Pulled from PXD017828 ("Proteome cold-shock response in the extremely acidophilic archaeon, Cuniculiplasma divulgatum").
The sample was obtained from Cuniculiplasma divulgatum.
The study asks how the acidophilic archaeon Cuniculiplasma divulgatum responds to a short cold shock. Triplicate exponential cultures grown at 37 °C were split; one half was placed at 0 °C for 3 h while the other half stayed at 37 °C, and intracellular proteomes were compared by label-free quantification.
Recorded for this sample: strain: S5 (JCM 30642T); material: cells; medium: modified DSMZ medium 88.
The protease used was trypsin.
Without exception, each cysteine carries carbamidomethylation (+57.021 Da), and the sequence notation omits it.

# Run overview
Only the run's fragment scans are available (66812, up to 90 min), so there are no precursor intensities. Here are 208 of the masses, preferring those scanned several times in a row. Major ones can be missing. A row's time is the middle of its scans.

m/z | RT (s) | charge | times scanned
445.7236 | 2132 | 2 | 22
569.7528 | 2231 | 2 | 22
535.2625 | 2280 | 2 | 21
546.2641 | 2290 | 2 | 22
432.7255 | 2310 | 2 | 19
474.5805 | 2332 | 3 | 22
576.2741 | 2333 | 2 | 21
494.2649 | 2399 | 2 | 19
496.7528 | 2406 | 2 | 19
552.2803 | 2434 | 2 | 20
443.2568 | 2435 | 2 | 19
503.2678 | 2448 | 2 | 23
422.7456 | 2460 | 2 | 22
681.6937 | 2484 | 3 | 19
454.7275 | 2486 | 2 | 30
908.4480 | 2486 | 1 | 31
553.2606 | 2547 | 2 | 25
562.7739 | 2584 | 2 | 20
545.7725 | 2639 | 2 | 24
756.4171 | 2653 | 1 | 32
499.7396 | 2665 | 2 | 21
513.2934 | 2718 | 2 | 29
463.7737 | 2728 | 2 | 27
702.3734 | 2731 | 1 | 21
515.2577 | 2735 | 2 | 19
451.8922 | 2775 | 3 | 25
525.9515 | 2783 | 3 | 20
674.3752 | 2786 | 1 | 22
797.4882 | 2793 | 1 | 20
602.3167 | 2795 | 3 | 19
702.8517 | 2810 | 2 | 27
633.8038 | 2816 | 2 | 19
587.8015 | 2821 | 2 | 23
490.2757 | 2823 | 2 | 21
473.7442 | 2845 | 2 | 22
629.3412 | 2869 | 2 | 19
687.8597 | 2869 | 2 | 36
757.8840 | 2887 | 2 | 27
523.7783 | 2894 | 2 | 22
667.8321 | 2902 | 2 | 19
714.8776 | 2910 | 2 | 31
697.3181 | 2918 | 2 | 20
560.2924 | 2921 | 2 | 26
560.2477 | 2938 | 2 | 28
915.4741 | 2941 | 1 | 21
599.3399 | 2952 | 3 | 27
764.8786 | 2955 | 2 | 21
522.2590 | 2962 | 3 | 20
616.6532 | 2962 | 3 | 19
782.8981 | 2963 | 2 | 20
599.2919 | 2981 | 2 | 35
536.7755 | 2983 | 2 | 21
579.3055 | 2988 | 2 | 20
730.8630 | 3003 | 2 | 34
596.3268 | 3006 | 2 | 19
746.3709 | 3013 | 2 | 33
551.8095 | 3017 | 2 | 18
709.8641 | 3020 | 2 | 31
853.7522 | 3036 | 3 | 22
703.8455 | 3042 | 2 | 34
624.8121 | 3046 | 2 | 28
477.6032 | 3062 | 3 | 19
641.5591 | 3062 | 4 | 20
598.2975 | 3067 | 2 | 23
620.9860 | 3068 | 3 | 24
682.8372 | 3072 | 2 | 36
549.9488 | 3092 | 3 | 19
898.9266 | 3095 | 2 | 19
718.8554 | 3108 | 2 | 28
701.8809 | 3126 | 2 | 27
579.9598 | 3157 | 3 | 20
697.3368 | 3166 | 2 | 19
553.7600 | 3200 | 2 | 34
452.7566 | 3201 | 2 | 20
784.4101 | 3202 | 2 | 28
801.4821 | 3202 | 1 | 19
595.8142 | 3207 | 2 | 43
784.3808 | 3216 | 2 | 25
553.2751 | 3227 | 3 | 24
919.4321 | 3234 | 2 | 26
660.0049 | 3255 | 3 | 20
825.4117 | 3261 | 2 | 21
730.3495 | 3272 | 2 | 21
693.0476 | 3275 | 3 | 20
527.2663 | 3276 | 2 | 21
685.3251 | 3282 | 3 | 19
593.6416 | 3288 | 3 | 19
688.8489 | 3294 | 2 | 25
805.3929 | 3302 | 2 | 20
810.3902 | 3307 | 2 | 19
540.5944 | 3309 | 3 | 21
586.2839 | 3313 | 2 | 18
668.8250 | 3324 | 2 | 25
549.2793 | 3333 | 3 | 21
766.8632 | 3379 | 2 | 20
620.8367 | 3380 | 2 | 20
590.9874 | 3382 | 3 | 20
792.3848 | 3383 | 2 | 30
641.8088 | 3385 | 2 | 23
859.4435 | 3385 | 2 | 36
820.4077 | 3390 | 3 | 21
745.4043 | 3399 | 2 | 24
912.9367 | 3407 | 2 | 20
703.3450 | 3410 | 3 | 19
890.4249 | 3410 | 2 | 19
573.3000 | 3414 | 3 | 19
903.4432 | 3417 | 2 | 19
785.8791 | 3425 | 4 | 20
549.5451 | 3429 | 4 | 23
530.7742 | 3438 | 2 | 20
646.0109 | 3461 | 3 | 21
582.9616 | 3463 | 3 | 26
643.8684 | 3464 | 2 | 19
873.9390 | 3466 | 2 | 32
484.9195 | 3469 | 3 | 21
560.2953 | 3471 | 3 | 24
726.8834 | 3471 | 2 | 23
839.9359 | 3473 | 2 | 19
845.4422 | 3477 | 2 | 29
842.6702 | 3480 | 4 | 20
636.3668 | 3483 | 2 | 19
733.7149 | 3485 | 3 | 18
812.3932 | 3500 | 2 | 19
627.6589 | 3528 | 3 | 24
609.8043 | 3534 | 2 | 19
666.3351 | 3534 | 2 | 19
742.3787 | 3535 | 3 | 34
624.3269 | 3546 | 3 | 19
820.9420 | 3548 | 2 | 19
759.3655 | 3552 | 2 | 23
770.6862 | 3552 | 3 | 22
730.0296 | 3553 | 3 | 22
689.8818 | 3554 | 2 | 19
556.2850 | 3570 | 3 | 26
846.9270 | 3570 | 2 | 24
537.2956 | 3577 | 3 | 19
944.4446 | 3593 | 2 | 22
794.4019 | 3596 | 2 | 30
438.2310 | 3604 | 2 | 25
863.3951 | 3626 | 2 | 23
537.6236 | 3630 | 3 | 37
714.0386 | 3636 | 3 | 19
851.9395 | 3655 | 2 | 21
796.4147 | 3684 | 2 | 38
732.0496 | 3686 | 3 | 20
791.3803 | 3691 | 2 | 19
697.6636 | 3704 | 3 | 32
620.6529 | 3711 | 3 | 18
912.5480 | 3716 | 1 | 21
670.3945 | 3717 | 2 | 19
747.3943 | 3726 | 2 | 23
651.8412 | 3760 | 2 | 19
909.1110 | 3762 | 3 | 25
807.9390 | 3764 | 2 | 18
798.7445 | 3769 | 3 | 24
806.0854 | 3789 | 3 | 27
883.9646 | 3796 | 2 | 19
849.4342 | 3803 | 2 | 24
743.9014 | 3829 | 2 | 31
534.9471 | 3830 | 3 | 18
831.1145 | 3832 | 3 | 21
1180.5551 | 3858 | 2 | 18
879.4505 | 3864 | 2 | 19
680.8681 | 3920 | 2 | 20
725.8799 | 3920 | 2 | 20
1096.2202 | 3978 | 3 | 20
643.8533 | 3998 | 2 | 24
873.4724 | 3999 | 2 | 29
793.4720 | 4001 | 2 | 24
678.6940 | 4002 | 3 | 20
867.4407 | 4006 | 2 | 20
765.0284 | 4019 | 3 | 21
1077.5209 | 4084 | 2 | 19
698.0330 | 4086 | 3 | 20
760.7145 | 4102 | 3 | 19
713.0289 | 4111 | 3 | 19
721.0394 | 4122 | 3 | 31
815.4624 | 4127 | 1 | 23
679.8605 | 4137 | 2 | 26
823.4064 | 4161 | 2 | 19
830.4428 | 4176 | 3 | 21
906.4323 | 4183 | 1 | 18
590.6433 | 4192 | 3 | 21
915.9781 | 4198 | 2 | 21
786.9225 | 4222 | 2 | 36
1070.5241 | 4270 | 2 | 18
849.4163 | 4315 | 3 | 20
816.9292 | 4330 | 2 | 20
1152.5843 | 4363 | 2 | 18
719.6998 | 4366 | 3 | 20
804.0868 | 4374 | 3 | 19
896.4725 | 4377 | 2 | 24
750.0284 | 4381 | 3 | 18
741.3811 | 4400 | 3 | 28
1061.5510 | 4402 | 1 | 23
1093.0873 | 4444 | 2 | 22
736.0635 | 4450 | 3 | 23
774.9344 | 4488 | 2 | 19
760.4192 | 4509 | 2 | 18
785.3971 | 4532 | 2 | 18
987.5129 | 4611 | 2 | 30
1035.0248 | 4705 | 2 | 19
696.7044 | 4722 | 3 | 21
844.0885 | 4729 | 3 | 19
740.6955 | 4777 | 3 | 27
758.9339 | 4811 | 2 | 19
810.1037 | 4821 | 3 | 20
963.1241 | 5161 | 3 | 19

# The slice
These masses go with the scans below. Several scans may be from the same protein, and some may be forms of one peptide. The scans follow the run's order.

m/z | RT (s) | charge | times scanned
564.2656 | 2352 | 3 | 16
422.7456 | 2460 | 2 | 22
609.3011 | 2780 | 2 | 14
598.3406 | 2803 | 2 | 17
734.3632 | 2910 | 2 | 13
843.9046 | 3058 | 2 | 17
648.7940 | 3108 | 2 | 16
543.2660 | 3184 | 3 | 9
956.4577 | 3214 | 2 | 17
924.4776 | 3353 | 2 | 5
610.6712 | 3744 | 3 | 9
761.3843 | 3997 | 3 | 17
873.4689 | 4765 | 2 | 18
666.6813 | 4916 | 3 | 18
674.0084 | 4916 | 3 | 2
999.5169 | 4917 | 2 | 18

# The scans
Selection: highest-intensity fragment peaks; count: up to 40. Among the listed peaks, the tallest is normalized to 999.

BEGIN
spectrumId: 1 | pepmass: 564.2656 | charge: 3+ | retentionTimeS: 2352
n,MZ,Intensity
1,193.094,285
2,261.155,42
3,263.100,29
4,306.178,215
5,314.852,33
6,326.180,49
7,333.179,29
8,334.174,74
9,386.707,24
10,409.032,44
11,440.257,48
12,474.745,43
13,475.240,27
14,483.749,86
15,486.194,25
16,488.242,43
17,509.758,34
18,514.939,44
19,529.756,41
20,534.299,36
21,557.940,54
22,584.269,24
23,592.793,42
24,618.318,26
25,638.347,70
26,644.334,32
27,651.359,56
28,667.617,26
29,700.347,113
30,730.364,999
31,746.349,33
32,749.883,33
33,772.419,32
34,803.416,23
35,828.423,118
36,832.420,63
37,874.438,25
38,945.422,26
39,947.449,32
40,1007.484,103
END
Top candidate: HHEVVGIVDGEEENK
P(correct): 60%
Fragment assignments: 261.155 -> y2 | 386.707 -> b7++ | 644.334 -> y12++ | 772.419 -> b7

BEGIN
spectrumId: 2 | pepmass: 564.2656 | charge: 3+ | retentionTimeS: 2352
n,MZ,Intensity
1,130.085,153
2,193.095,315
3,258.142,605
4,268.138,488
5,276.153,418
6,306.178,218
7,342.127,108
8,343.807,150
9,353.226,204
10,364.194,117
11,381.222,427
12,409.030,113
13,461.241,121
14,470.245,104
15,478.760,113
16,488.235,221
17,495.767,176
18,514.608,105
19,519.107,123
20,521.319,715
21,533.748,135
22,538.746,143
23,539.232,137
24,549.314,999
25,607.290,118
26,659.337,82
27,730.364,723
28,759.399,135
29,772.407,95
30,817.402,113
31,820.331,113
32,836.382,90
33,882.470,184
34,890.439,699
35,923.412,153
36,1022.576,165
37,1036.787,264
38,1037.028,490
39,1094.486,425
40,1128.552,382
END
Top candidate: HHEVVGIVDGEEENK
P(correct): 60%
Fragment assignments: 130.085 -> y1-NH3 | 659.337 -> b6 | 772.407 -> b7 | 820.331 -> y7

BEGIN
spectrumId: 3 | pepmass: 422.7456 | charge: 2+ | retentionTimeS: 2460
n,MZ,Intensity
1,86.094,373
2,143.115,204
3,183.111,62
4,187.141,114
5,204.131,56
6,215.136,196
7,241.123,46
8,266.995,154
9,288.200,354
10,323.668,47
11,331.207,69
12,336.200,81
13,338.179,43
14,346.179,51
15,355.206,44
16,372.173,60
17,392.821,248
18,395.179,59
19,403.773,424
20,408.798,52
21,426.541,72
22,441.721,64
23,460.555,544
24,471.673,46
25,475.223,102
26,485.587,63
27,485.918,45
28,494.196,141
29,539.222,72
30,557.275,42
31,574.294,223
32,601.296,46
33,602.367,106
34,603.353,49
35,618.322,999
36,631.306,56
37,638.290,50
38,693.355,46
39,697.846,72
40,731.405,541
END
Top candidate: ILNTDIR
P(correct): 45%
Fragment assignments: 86.094 -> L/I immonium | 288.200 -> y2 | 601.296 -> y5-NH3 | 618.322 -> y5 | 731.405 -> y6

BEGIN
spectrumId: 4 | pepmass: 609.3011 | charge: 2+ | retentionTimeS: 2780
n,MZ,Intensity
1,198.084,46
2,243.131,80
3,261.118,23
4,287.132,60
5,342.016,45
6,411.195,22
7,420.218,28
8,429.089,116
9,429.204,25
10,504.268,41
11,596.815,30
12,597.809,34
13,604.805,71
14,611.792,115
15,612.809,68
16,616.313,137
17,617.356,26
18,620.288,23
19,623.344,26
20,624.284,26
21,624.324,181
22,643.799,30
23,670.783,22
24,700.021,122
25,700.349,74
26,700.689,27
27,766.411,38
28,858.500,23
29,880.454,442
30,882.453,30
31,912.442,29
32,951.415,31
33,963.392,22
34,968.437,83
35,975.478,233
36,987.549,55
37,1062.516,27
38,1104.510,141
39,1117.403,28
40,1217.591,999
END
Top candidate: IEDDQIDELK
P(correct): 75%
Fragment assignments: 243.131 -> b2 | 504.268 -> y4 | 617.356 -> y5 | 975.478 -> y8 | 1104.510 -> y9 | 1217.591 -> prec

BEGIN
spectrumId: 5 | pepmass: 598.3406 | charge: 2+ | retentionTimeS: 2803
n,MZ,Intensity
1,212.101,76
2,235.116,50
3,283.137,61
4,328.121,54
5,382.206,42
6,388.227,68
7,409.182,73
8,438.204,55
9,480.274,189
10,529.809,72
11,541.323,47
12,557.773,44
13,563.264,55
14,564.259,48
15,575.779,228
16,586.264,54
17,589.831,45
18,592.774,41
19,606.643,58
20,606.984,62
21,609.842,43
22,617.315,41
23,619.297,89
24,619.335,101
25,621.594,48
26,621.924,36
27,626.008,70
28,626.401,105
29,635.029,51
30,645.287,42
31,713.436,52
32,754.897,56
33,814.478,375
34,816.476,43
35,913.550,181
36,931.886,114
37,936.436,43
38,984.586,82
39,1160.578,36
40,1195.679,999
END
Top candidate: NPAVTSPIIGAR
P(correct): 99%
Fragment assignments: 212.101 -> b2 | 283.137 -> b3 | 382.206 -> b4 | 541.323 -> y11++ | 589.831 -> prec-NH3++ | 626.401 -> y6 | 713.436 -> y7 | 814.478 -> y8 | 913.550 -> y9 | 984.586 -> y10 | 1195.679 -> prec

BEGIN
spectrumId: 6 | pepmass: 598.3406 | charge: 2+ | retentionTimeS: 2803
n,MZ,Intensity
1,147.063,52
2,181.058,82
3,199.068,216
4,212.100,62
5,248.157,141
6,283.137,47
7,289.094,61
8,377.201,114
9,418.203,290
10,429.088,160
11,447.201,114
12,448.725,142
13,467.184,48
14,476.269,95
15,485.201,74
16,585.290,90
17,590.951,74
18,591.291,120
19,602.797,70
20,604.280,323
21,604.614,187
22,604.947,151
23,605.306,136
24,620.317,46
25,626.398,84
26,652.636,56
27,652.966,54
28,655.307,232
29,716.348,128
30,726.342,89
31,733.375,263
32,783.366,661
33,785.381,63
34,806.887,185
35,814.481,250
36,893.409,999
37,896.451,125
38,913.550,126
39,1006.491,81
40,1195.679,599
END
Same precursor as scan 5 and at about the same time. The peaks in common include that scan's b2, b3, y6, y8 and y9.
Top candidate: NPAVTSPIIGAR
P(correct): 90%
Fragment assignments: 212.100 -> b2 | 283.137 -> b3 | 626.398 -> y6 | 814.481 -> y8 | 913.550 -> y9 | 1195.679 -> prec

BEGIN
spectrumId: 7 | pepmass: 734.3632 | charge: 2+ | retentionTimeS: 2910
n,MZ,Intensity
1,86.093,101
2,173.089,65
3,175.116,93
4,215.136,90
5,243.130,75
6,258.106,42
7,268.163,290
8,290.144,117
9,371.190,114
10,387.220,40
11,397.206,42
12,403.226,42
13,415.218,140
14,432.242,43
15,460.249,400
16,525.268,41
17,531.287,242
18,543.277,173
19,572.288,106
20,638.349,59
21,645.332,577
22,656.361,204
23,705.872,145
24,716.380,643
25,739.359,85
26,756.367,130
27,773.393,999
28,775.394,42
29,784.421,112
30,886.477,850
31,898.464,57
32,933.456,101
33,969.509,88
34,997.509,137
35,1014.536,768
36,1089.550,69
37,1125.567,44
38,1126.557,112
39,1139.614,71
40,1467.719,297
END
Top candidate: unassigned

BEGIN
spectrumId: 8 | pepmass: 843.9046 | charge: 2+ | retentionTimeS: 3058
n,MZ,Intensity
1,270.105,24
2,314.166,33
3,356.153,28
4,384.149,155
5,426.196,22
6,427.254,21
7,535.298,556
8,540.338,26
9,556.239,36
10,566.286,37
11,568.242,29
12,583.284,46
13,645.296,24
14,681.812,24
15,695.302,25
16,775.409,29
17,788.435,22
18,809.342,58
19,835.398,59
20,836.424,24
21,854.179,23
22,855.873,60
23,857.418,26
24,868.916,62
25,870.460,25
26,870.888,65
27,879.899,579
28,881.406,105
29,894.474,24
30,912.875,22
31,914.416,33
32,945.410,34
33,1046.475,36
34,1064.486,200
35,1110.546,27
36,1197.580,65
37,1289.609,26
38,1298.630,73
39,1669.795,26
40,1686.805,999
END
Top candidate: SVAMTSSEYTENIVR
P(correct): 90%
Fragment assignments: 835.398 -> prec-NH3++ | 894.474 -> y7 | 1110.546 -> y9 | 1197.580 -> y10 | 1298.630 -> y11 | 1686.805 -> prec

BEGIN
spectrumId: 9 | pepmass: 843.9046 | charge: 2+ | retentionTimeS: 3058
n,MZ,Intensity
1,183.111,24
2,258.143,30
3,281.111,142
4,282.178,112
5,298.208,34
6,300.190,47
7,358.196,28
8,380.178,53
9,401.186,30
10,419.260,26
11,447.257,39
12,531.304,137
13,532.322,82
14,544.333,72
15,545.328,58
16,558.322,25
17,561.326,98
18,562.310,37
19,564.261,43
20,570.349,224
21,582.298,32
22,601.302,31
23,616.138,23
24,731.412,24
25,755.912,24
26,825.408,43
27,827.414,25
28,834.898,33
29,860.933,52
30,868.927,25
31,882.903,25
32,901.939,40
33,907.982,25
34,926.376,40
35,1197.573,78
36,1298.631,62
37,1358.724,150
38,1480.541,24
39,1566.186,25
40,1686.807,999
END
Top candidate: SVAMTSSEYTENIVR
P(correct): 90%
Fragment assignments: 258.143 -> b3 | 731.412 -> y6 | 834.898 -> prec-H2O++ | 1197.573 -> y10 | 1298.631 -> y11 | 1686.807 -> prec

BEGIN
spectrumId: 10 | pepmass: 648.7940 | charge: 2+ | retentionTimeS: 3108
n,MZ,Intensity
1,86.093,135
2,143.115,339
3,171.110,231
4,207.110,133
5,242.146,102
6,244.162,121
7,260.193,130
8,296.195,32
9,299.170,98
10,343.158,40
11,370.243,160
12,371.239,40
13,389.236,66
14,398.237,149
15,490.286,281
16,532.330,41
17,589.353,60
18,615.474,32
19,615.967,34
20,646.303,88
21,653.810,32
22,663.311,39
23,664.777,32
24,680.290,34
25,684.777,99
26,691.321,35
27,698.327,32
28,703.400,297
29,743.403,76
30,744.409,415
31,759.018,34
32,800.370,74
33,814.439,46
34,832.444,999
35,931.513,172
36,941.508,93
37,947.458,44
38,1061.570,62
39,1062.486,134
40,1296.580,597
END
Top candidate: SFDDLCSEVPK
P(correct): 90%
Fragment assignments: 207.110 -> a2 | 244.162 -> y2 | 947.458 -> y8 | 1062.486 -> y9 | 1296.580 -> prec

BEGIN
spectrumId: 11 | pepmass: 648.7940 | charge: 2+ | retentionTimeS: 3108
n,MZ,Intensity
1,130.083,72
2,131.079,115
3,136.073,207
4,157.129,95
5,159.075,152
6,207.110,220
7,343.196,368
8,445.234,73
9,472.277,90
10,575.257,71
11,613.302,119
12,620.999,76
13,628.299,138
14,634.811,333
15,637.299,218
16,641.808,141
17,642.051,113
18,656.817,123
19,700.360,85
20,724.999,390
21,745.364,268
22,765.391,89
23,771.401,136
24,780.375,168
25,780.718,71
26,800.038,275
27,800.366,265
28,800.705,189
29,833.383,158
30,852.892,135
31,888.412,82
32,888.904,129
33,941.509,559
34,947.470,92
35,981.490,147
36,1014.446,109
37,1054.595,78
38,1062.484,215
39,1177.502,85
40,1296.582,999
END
Top candidate: SFDDLCSEVPK
P(correct): 60%
Fragment assignments: 207.110 -> a2 | 472.277 -> y4 | 1062.484 -> y9 | 1296.582 -> prec

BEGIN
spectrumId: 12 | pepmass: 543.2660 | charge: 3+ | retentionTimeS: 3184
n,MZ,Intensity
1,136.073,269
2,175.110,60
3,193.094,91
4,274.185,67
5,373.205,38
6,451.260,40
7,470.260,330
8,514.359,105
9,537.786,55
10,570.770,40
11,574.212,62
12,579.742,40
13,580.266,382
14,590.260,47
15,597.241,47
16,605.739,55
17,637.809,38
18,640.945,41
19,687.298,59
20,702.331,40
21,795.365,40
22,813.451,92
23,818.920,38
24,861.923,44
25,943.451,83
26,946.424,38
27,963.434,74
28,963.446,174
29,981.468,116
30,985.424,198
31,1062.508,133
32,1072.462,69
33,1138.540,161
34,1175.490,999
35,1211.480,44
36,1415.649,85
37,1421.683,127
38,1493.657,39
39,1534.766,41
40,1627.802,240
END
Top candidate: LVEDLDHLCSGIEK
P(correct): 40%
Fragment assignments: 943.451 -> y8 | 1415.649 -> y12 | 1627.802 -> prec

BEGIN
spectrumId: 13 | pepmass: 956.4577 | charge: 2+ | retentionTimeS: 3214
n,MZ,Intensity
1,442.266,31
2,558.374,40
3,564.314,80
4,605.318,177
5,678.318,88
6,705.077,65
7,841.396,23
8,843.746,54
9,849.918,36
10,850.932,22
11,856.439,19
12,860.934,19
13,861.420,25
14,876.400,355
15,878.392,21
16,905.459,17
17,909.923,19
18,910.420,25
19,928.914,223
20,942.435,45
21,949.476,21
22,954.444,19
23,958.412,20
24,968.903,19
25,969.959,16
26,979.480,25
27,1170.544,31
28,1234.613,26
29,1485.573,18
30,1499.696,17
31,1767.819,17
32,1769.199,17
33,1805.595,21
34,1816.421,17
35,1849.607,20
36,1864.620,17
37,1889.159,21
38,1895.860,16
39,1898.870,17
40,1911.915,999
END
Top candidate: INNASELEVTYPYDQR
P(correct): 90%
Fragment assignments: 678.318 -> y5 | 841.396 -> y6 | 942.435 -> y7 | 1170.544 -> y9 | 1234.613 -> b11 | 1499.696 -> y12 | 1911.915 -> prec

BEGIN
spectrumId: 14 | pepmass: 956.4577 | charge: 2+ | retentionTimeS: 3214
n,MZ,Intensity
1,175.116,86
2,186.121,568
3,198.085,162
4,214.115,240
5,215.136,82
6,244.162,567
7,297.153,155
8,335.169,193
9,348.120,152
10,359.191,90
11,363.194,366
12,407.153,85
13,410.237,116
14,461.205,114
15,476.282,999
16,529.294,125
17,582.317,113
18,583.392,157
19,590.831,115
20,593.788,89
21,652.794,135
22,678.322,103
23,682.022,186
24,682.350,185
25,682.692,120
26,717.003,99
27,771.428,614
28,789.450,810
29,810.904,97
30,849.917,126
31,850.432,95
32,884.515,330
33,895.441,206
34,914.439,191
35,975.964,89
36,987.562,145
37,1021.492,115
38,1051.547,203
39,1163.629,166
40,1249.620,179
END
Top candidate: INNASELEVTYPYDQR
P(correct): 60%
Fragment assignments: 175.116 -> y1 | 678.322 -> y5

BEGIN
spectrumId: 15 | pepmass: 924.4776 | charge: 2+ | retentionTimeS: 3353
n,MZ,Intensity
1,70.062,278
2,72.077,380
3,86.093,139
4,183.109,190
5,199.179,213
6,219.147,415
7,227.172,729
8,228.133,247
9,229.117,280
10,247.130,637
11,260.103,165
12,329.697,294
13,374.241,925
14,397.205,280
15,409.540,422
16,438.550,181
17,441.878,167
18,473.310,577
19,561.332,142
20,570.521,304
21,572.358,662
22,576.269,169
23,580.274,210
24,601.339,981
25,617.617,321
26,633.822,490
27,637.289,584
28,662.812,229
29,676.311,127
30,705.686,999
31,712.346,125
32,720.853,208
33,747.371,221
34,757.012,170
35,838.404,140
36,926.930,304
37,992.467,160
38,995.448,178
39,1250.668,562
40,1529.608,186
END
Top candidate: unidentified

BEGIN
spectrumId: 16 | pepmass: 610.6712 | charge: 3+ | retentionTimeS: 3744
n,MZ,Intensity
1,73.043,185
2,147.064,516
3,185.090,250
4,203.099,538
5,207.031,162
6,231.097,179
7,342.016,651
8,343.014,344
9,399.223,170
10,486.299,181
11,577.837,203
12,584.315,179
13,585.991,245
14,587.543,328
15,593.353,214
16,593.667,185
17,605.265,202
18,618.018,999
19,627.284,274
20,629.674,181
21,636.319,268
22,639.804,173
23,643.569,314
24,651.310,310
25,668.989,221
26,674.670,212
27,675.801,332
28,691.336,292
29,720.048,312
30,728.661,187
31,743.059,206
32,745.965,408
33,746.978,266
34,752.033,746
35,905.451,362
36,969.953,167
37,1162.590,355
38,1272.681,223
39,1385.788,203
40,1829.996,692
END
Top candidate: ETTIIWLTEGSLPNKK
P(correct): 90%
Fragment assignments: 203.099 -> a2 | 231.097 -> b2 | 486.299 -> y4 | 1272.681 -> y11 | 1385.788 -> y12 | 1829.996 -> prec

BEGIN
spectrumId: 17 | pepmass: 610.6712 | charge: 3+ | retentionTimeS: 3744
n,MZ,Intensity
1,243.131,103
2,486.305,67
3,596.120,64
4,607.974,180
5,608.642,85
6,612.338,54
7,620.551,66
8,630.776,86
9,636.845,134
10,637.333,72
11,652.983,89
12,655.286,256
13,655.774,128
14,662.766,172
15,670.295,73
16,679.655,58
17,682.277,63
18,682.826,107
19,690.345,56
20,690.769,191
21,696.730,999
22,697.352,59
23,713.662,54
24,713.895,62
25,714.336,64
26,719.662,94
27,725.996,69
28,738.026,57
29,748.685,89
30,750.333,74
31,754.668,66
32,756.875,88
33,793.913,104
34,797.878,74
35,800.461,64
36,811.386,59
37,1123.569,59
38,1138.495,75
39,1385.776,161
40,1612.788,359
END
Top candidate: ETTIIWLTEGSLPNKK
P(correct): 90%
Fragment assignments: 486.305 -> y4 | 636.845 -> y11++ | 800.461 -> y14++ | 1385.776 -> y12

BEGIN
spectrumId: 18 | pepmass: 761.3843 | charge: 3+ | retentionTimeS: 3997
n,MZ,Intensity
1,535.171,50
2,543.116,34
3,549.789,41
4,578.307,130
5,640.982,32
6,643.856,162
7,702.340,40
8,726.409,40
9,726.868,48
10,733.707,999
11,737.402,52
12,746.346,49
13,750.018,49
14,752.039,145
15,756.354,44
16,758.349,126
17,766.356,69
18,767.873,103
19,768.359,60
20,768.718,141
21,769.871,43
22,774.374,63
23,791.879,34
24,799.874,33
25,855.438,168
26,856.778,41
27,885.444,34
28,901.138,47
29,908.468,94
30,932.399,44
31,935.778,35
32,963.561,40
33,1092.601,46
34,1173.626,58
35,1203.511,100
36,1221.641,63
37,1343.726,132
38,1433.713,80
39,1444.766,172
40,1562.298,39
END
Top candidate: unidentified

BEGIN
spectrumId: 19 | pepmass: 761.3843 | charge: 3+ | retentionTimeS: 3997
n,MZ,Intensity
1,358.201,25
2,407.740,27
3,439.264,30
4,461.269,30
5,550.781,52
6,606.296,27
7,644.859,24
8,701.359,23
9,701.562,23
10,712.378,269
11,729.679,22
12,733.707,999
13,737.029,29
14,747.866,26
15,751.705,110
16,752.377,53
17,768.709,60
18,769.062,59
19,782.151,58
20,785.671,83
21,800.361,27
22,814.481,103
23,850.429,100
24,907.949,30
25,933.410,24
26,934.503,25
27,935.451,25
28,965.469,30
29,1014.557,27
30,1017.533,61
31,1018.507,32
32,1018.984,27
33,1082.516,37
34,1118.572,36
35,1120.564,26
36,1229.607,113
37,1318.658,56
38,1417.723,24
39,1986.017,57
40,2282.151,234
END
Top candidate: GTITNIIFSQSGESSDAISNLK
P(correct): 50%
Fragment assignments: 461.269 -> y4 | 934.503 -> y9 | 1120.564 -> y11 | 1417.723 -> b14-H2O | 2282.151 -> prec

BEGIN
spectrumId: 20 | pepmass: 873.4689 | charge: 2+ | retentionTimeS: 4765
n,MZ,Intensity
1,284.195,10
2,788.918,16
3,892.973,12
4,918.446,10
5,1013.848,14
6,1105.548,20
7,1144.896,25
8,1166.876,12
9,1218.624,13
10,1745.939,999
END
Top candidate: GLLPFLDTLDAGVASEK
P(correct): 60%
Fragment assignments: 284.195 -> b3 | 1105.548 -> y11 | 1218.624 -> y12 | 1745.939 -> prec

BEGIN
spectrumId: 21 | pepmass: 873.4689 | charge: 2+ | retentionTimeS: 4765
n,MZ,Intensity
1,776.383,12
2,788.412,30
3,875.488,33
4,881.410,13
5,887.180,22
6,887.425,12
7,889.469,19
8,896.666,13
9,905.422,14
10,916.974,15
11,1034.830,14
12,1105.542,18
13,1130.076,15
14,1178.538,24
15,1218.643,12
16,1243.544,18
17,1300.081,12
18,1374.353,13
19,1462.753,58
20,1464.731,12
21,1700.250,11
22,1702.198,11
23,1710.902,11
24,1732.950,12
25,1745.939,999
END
Top candidate: GLLPFLDTLDAGVASEK
P(correct): 90%
Fragment assignments: 776.383 -> y8 | 889.469 -> y9 | 1105.542 -> y11 | 1462.753 -> y14 | 1745.939 -> prec

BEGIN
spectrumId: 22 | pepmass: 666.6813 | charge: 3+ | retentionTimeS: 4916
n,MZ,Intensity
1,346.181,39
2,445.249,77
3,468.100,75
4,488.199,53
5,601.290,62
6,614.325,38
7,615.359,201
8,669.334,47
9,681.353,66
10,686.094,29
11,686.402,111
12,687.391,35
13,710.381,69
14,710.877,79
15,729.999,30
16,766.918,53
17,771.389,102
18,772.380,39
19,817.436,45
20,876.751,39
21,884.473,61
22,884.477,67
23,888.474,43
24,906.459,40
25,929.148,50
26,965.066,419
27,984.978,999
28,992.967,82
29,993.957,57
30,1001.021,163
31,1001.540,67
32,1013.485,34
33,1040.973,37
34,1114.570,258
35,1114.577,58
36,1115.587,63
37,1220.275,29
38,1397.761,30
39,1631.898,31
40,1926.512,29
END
Top candidate: DGSEVIGLLPEAMAGLVGNR
P(correct): 99%
Fragment assignments: 346.181 -> y3 | 445.249 -> y4 | 488.199 -> b5 | 601.290 -> b6 | 614.325 -> y12++ | 615.359 -> y6 | 686.402 -> y7 | 771.389 -> b8 | 817.436 -> y8 | 884.473 -> b9 | 888.474 -> y9 | 1114.570 -> y11 | 1397.761 -> y14

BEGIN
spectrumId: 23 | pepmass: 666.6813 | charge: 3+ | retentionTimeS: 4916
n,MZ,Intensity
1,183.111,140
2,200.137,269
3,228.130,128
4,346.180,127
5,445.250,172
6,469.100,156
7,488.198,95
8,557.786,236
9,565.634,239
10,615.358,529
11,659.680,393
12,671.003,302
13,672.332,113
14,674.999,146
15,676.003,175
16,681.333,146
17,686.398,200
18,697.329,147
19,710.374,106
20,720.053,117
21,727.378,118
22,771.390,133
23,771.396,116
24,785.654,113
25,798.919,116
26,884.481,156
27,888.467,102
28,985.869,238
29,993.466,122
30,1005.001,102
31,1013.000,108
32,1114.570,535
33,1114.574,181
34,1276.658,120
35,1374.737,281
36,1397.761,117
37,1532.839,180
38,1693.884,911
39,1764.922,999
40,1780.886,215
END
Same precursor as scan 22 and at about the same time. The peaks in common include that scan's b9, y3, y4, y6, y7, y9, y11 and y14.
Top candidate: DGSEVIGLLPEAMAGLVGNR
P(correct): 90%
Fragment assignments: 346.180 -> y3 | 445.250 -> y4 | 488.198 -> b5 | 557.786 -> y11++ | 615.358 -> y6 | 686.398 -> y7 | 771.390 -> b8 | 884.481 -> b9 | 888.467 -> y9 | 1114.570 -> y11 | 1397.761 -> y14

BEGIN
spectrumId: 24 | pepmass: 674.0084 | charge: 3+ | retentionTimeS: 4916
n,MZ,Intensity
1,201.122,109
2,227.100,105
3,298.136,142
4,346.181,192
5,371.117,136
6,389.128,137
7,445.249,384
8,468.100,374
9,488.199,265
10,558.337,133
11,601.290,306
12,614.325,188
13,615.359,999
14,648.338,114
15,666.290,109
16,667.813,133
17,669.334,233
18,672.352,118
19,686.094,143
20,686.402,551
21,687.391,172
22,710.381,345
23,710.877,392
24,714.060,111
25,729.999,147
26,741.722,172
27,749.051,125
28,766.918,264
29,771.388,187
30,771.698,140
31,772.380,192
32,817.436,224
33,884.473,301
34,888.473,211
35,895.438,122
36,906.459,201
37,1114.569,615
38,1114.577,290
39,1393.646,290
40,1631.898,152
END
Compared with scan 22, the neutral mass is about 21.98 Da heavier. Shared peaks include that scan's b8, b9, y3, y4, y6, y7, y8 and y9.
Top candidate: DGSEVIGLLPEAMAGLVGNR with a sodium ion in place of a proton (+21.982 Da); the site is not settled
P(correct): 90%
Fragment assignments: 346.181 -> y3 | 371.117 -> b4-H2O | 389.128 -> b4 | 445.249 -> y4 | 488.199 -> b5 | 558.337 -> y5 | 601.290 -> b6 | 615.359 -> y6 | 686.402 -> y7 | 710.381 -> y14++ | 710.877 -> y14++ M+1 | 766.918 -> y15++ | 771.388 -> b8 | 817.436 -> y8 | 884.473 -> b9 | 888.473 -> y9 | 1631.898 -> y16

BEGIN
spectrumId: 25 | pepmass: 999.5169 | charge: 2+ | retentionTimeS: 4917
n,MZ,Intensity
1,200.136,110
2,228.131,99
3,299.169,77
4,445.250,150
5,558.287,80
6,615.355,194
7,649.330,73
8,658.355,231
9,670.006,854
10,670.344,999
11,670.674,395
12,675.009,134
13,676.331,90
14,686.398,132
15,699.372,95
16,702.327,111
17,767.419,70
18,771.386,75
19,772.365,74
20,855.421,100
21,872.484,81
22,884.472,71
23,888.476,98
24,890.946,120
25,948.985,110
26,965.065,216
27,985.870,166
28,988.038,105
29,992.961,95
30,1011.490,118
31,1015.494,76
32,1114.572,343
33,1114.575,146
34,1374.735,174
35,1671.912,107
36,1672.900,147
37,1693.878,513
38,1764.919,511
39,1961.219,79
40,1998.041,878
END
The same neutral mass as scan 22, in a different charge state and at about the same time. Shared peaks include that scan's b8, b9, y4, y6, y7, y9 and y11.
Top candidate: DGSEVIGLLPEAMAGLVGNR
P(correct): 90%
Fragment assignments: 445.250 -> y4 | 615.355 -> y6 | 686.398 -> y7 | 699.372 -> y14++ | 771.386 -> b8 | 884.472 -> b9 | 888.476 -> y9 | 1114.572 -> y11 | 1998.041 -> prec

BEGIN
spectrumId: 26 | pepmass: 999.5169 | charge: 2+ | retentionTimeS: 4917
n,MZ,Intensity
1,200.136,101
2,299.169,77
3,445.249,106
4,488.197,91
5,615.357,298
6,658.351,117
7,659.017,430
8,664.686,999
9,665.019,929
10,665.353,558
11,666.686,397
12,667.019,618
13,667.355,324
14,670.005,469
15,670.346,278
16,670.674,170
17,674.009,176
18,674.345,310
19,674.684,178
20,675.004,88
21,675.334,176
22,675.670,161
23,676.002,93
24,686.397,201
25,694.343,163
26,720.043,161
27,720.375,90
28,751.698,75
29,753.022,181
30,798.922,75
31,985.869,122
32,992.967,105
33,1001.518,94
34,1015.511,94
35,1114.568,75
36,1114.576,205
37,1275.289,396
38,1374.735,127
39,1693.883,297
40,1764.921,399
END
The same precursor as scan 25 and at about the same time. Shared peaks include scan 25's y4, y6, y7 and y11.
Top candidate: DGSEVIGLLPEAMAGLVGNR
P(correct): 90%
Fragment assignments: 445.249 -> y4 | 488.197 -> b5 | 615.357 -> y6 | 686.397 -> y7 | 1114.568 -> y11

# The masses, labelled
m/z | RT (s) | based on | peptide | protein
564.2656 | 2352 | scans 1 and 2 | HHEVVGIVDGEEENK (uncertain) | grpE, if the peptide is right
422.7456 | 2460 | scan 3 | ILNTDIR (only a guess) | DUF302 domain-containing protein (A0A1N5WBT8), if the peptide is right
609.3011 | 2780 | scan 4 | IEDDQIDELK (uncertain) | grpE, if the peptide is right
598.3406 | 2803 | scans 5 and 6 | NPAVTSPIIGAR | Aldo/keto reductase family oxidoreductase (A0A1N5W775)
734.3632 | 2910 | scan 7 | unassigned | -
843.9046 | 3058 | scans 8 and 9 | SVAMTSSEYTENIVR | Glucosamine--fructose-6-phosphate aminotransferase (A0A1N5W748)
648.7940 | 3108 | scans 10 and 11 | SFDDLCSEVPK | DUF302 domain-containing protein (A0A1N5WBT8)
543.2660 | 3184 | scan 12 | LVEDLDHLCSGIEK (only a guess) | Glucosamine--fructose-6-phosphate aminotransferase (A0A1N5W748), if the peptide is right
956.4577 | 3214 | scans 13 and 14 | INNASELEVTYPYDQR | Aldo/keto reductase family oxidoreductase (A0A1N5W775)
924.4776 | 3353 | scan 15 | unassigned | -
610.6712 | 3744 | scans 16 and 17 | ETTIIWLTEGSLPNKK | Glucosamine--fructose-6-phosphate aminotransferase (A0A1N5W748)
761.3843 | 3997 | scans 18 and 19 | GTITNIIFSQSGESSDAISNLK (only a guess) | Glucosamine--fructose-6-phosphate aminotransferase (A0A1N5W748), if the peptide is right
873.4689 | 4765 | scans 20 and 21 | GLLPFLDTLDAGVASEK | grpE
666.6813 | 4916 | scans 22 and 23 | DGSEVIGLLPEAMAGLVGNR | DUF302 domain-containing protein (A0A1N5WBT8)
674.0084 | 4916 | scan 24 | DGSEVIGLLPEAMAGLVGNR plus a sodium ion in place of a proton (+21.982 Da), site not determined | DUF302 domain-containing protein (A0A1N5WBT8)
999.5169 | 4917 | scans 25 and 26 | DGSEVIGLLPEAMAGLVGNR | DUF302 domain-containing protein (A0A1N5WBT8)

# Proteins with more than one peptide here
- Scans 5, 6 and 13: 2 peptides of Aldo/keto reductase family oxidoreductase (CPM_1665, A0A1N5W775). These scans cover residues 275-286 and 310-325 of its 337 residues. Scan 14 may belong here too.
- Scans 8, 9, 16 and 17: 2 peptides of Glucosamine--fructose-6-phosphate aminotransferase (CSP5_1665, A0A1N5W748). These scans cover residues 65-79 and 246-261 of its 328 residues. Scans 12 and 19 may belong here too.
- Scans 10, 22, 23, 24, 25 and 26: 2 peptides of DUF302 domain-containing protein (CPM_1715, A0A1N5WBT8). These scans cover residues 12-22 and 87-106 of its 128 residues. Scans 3 and 11 may belong here too.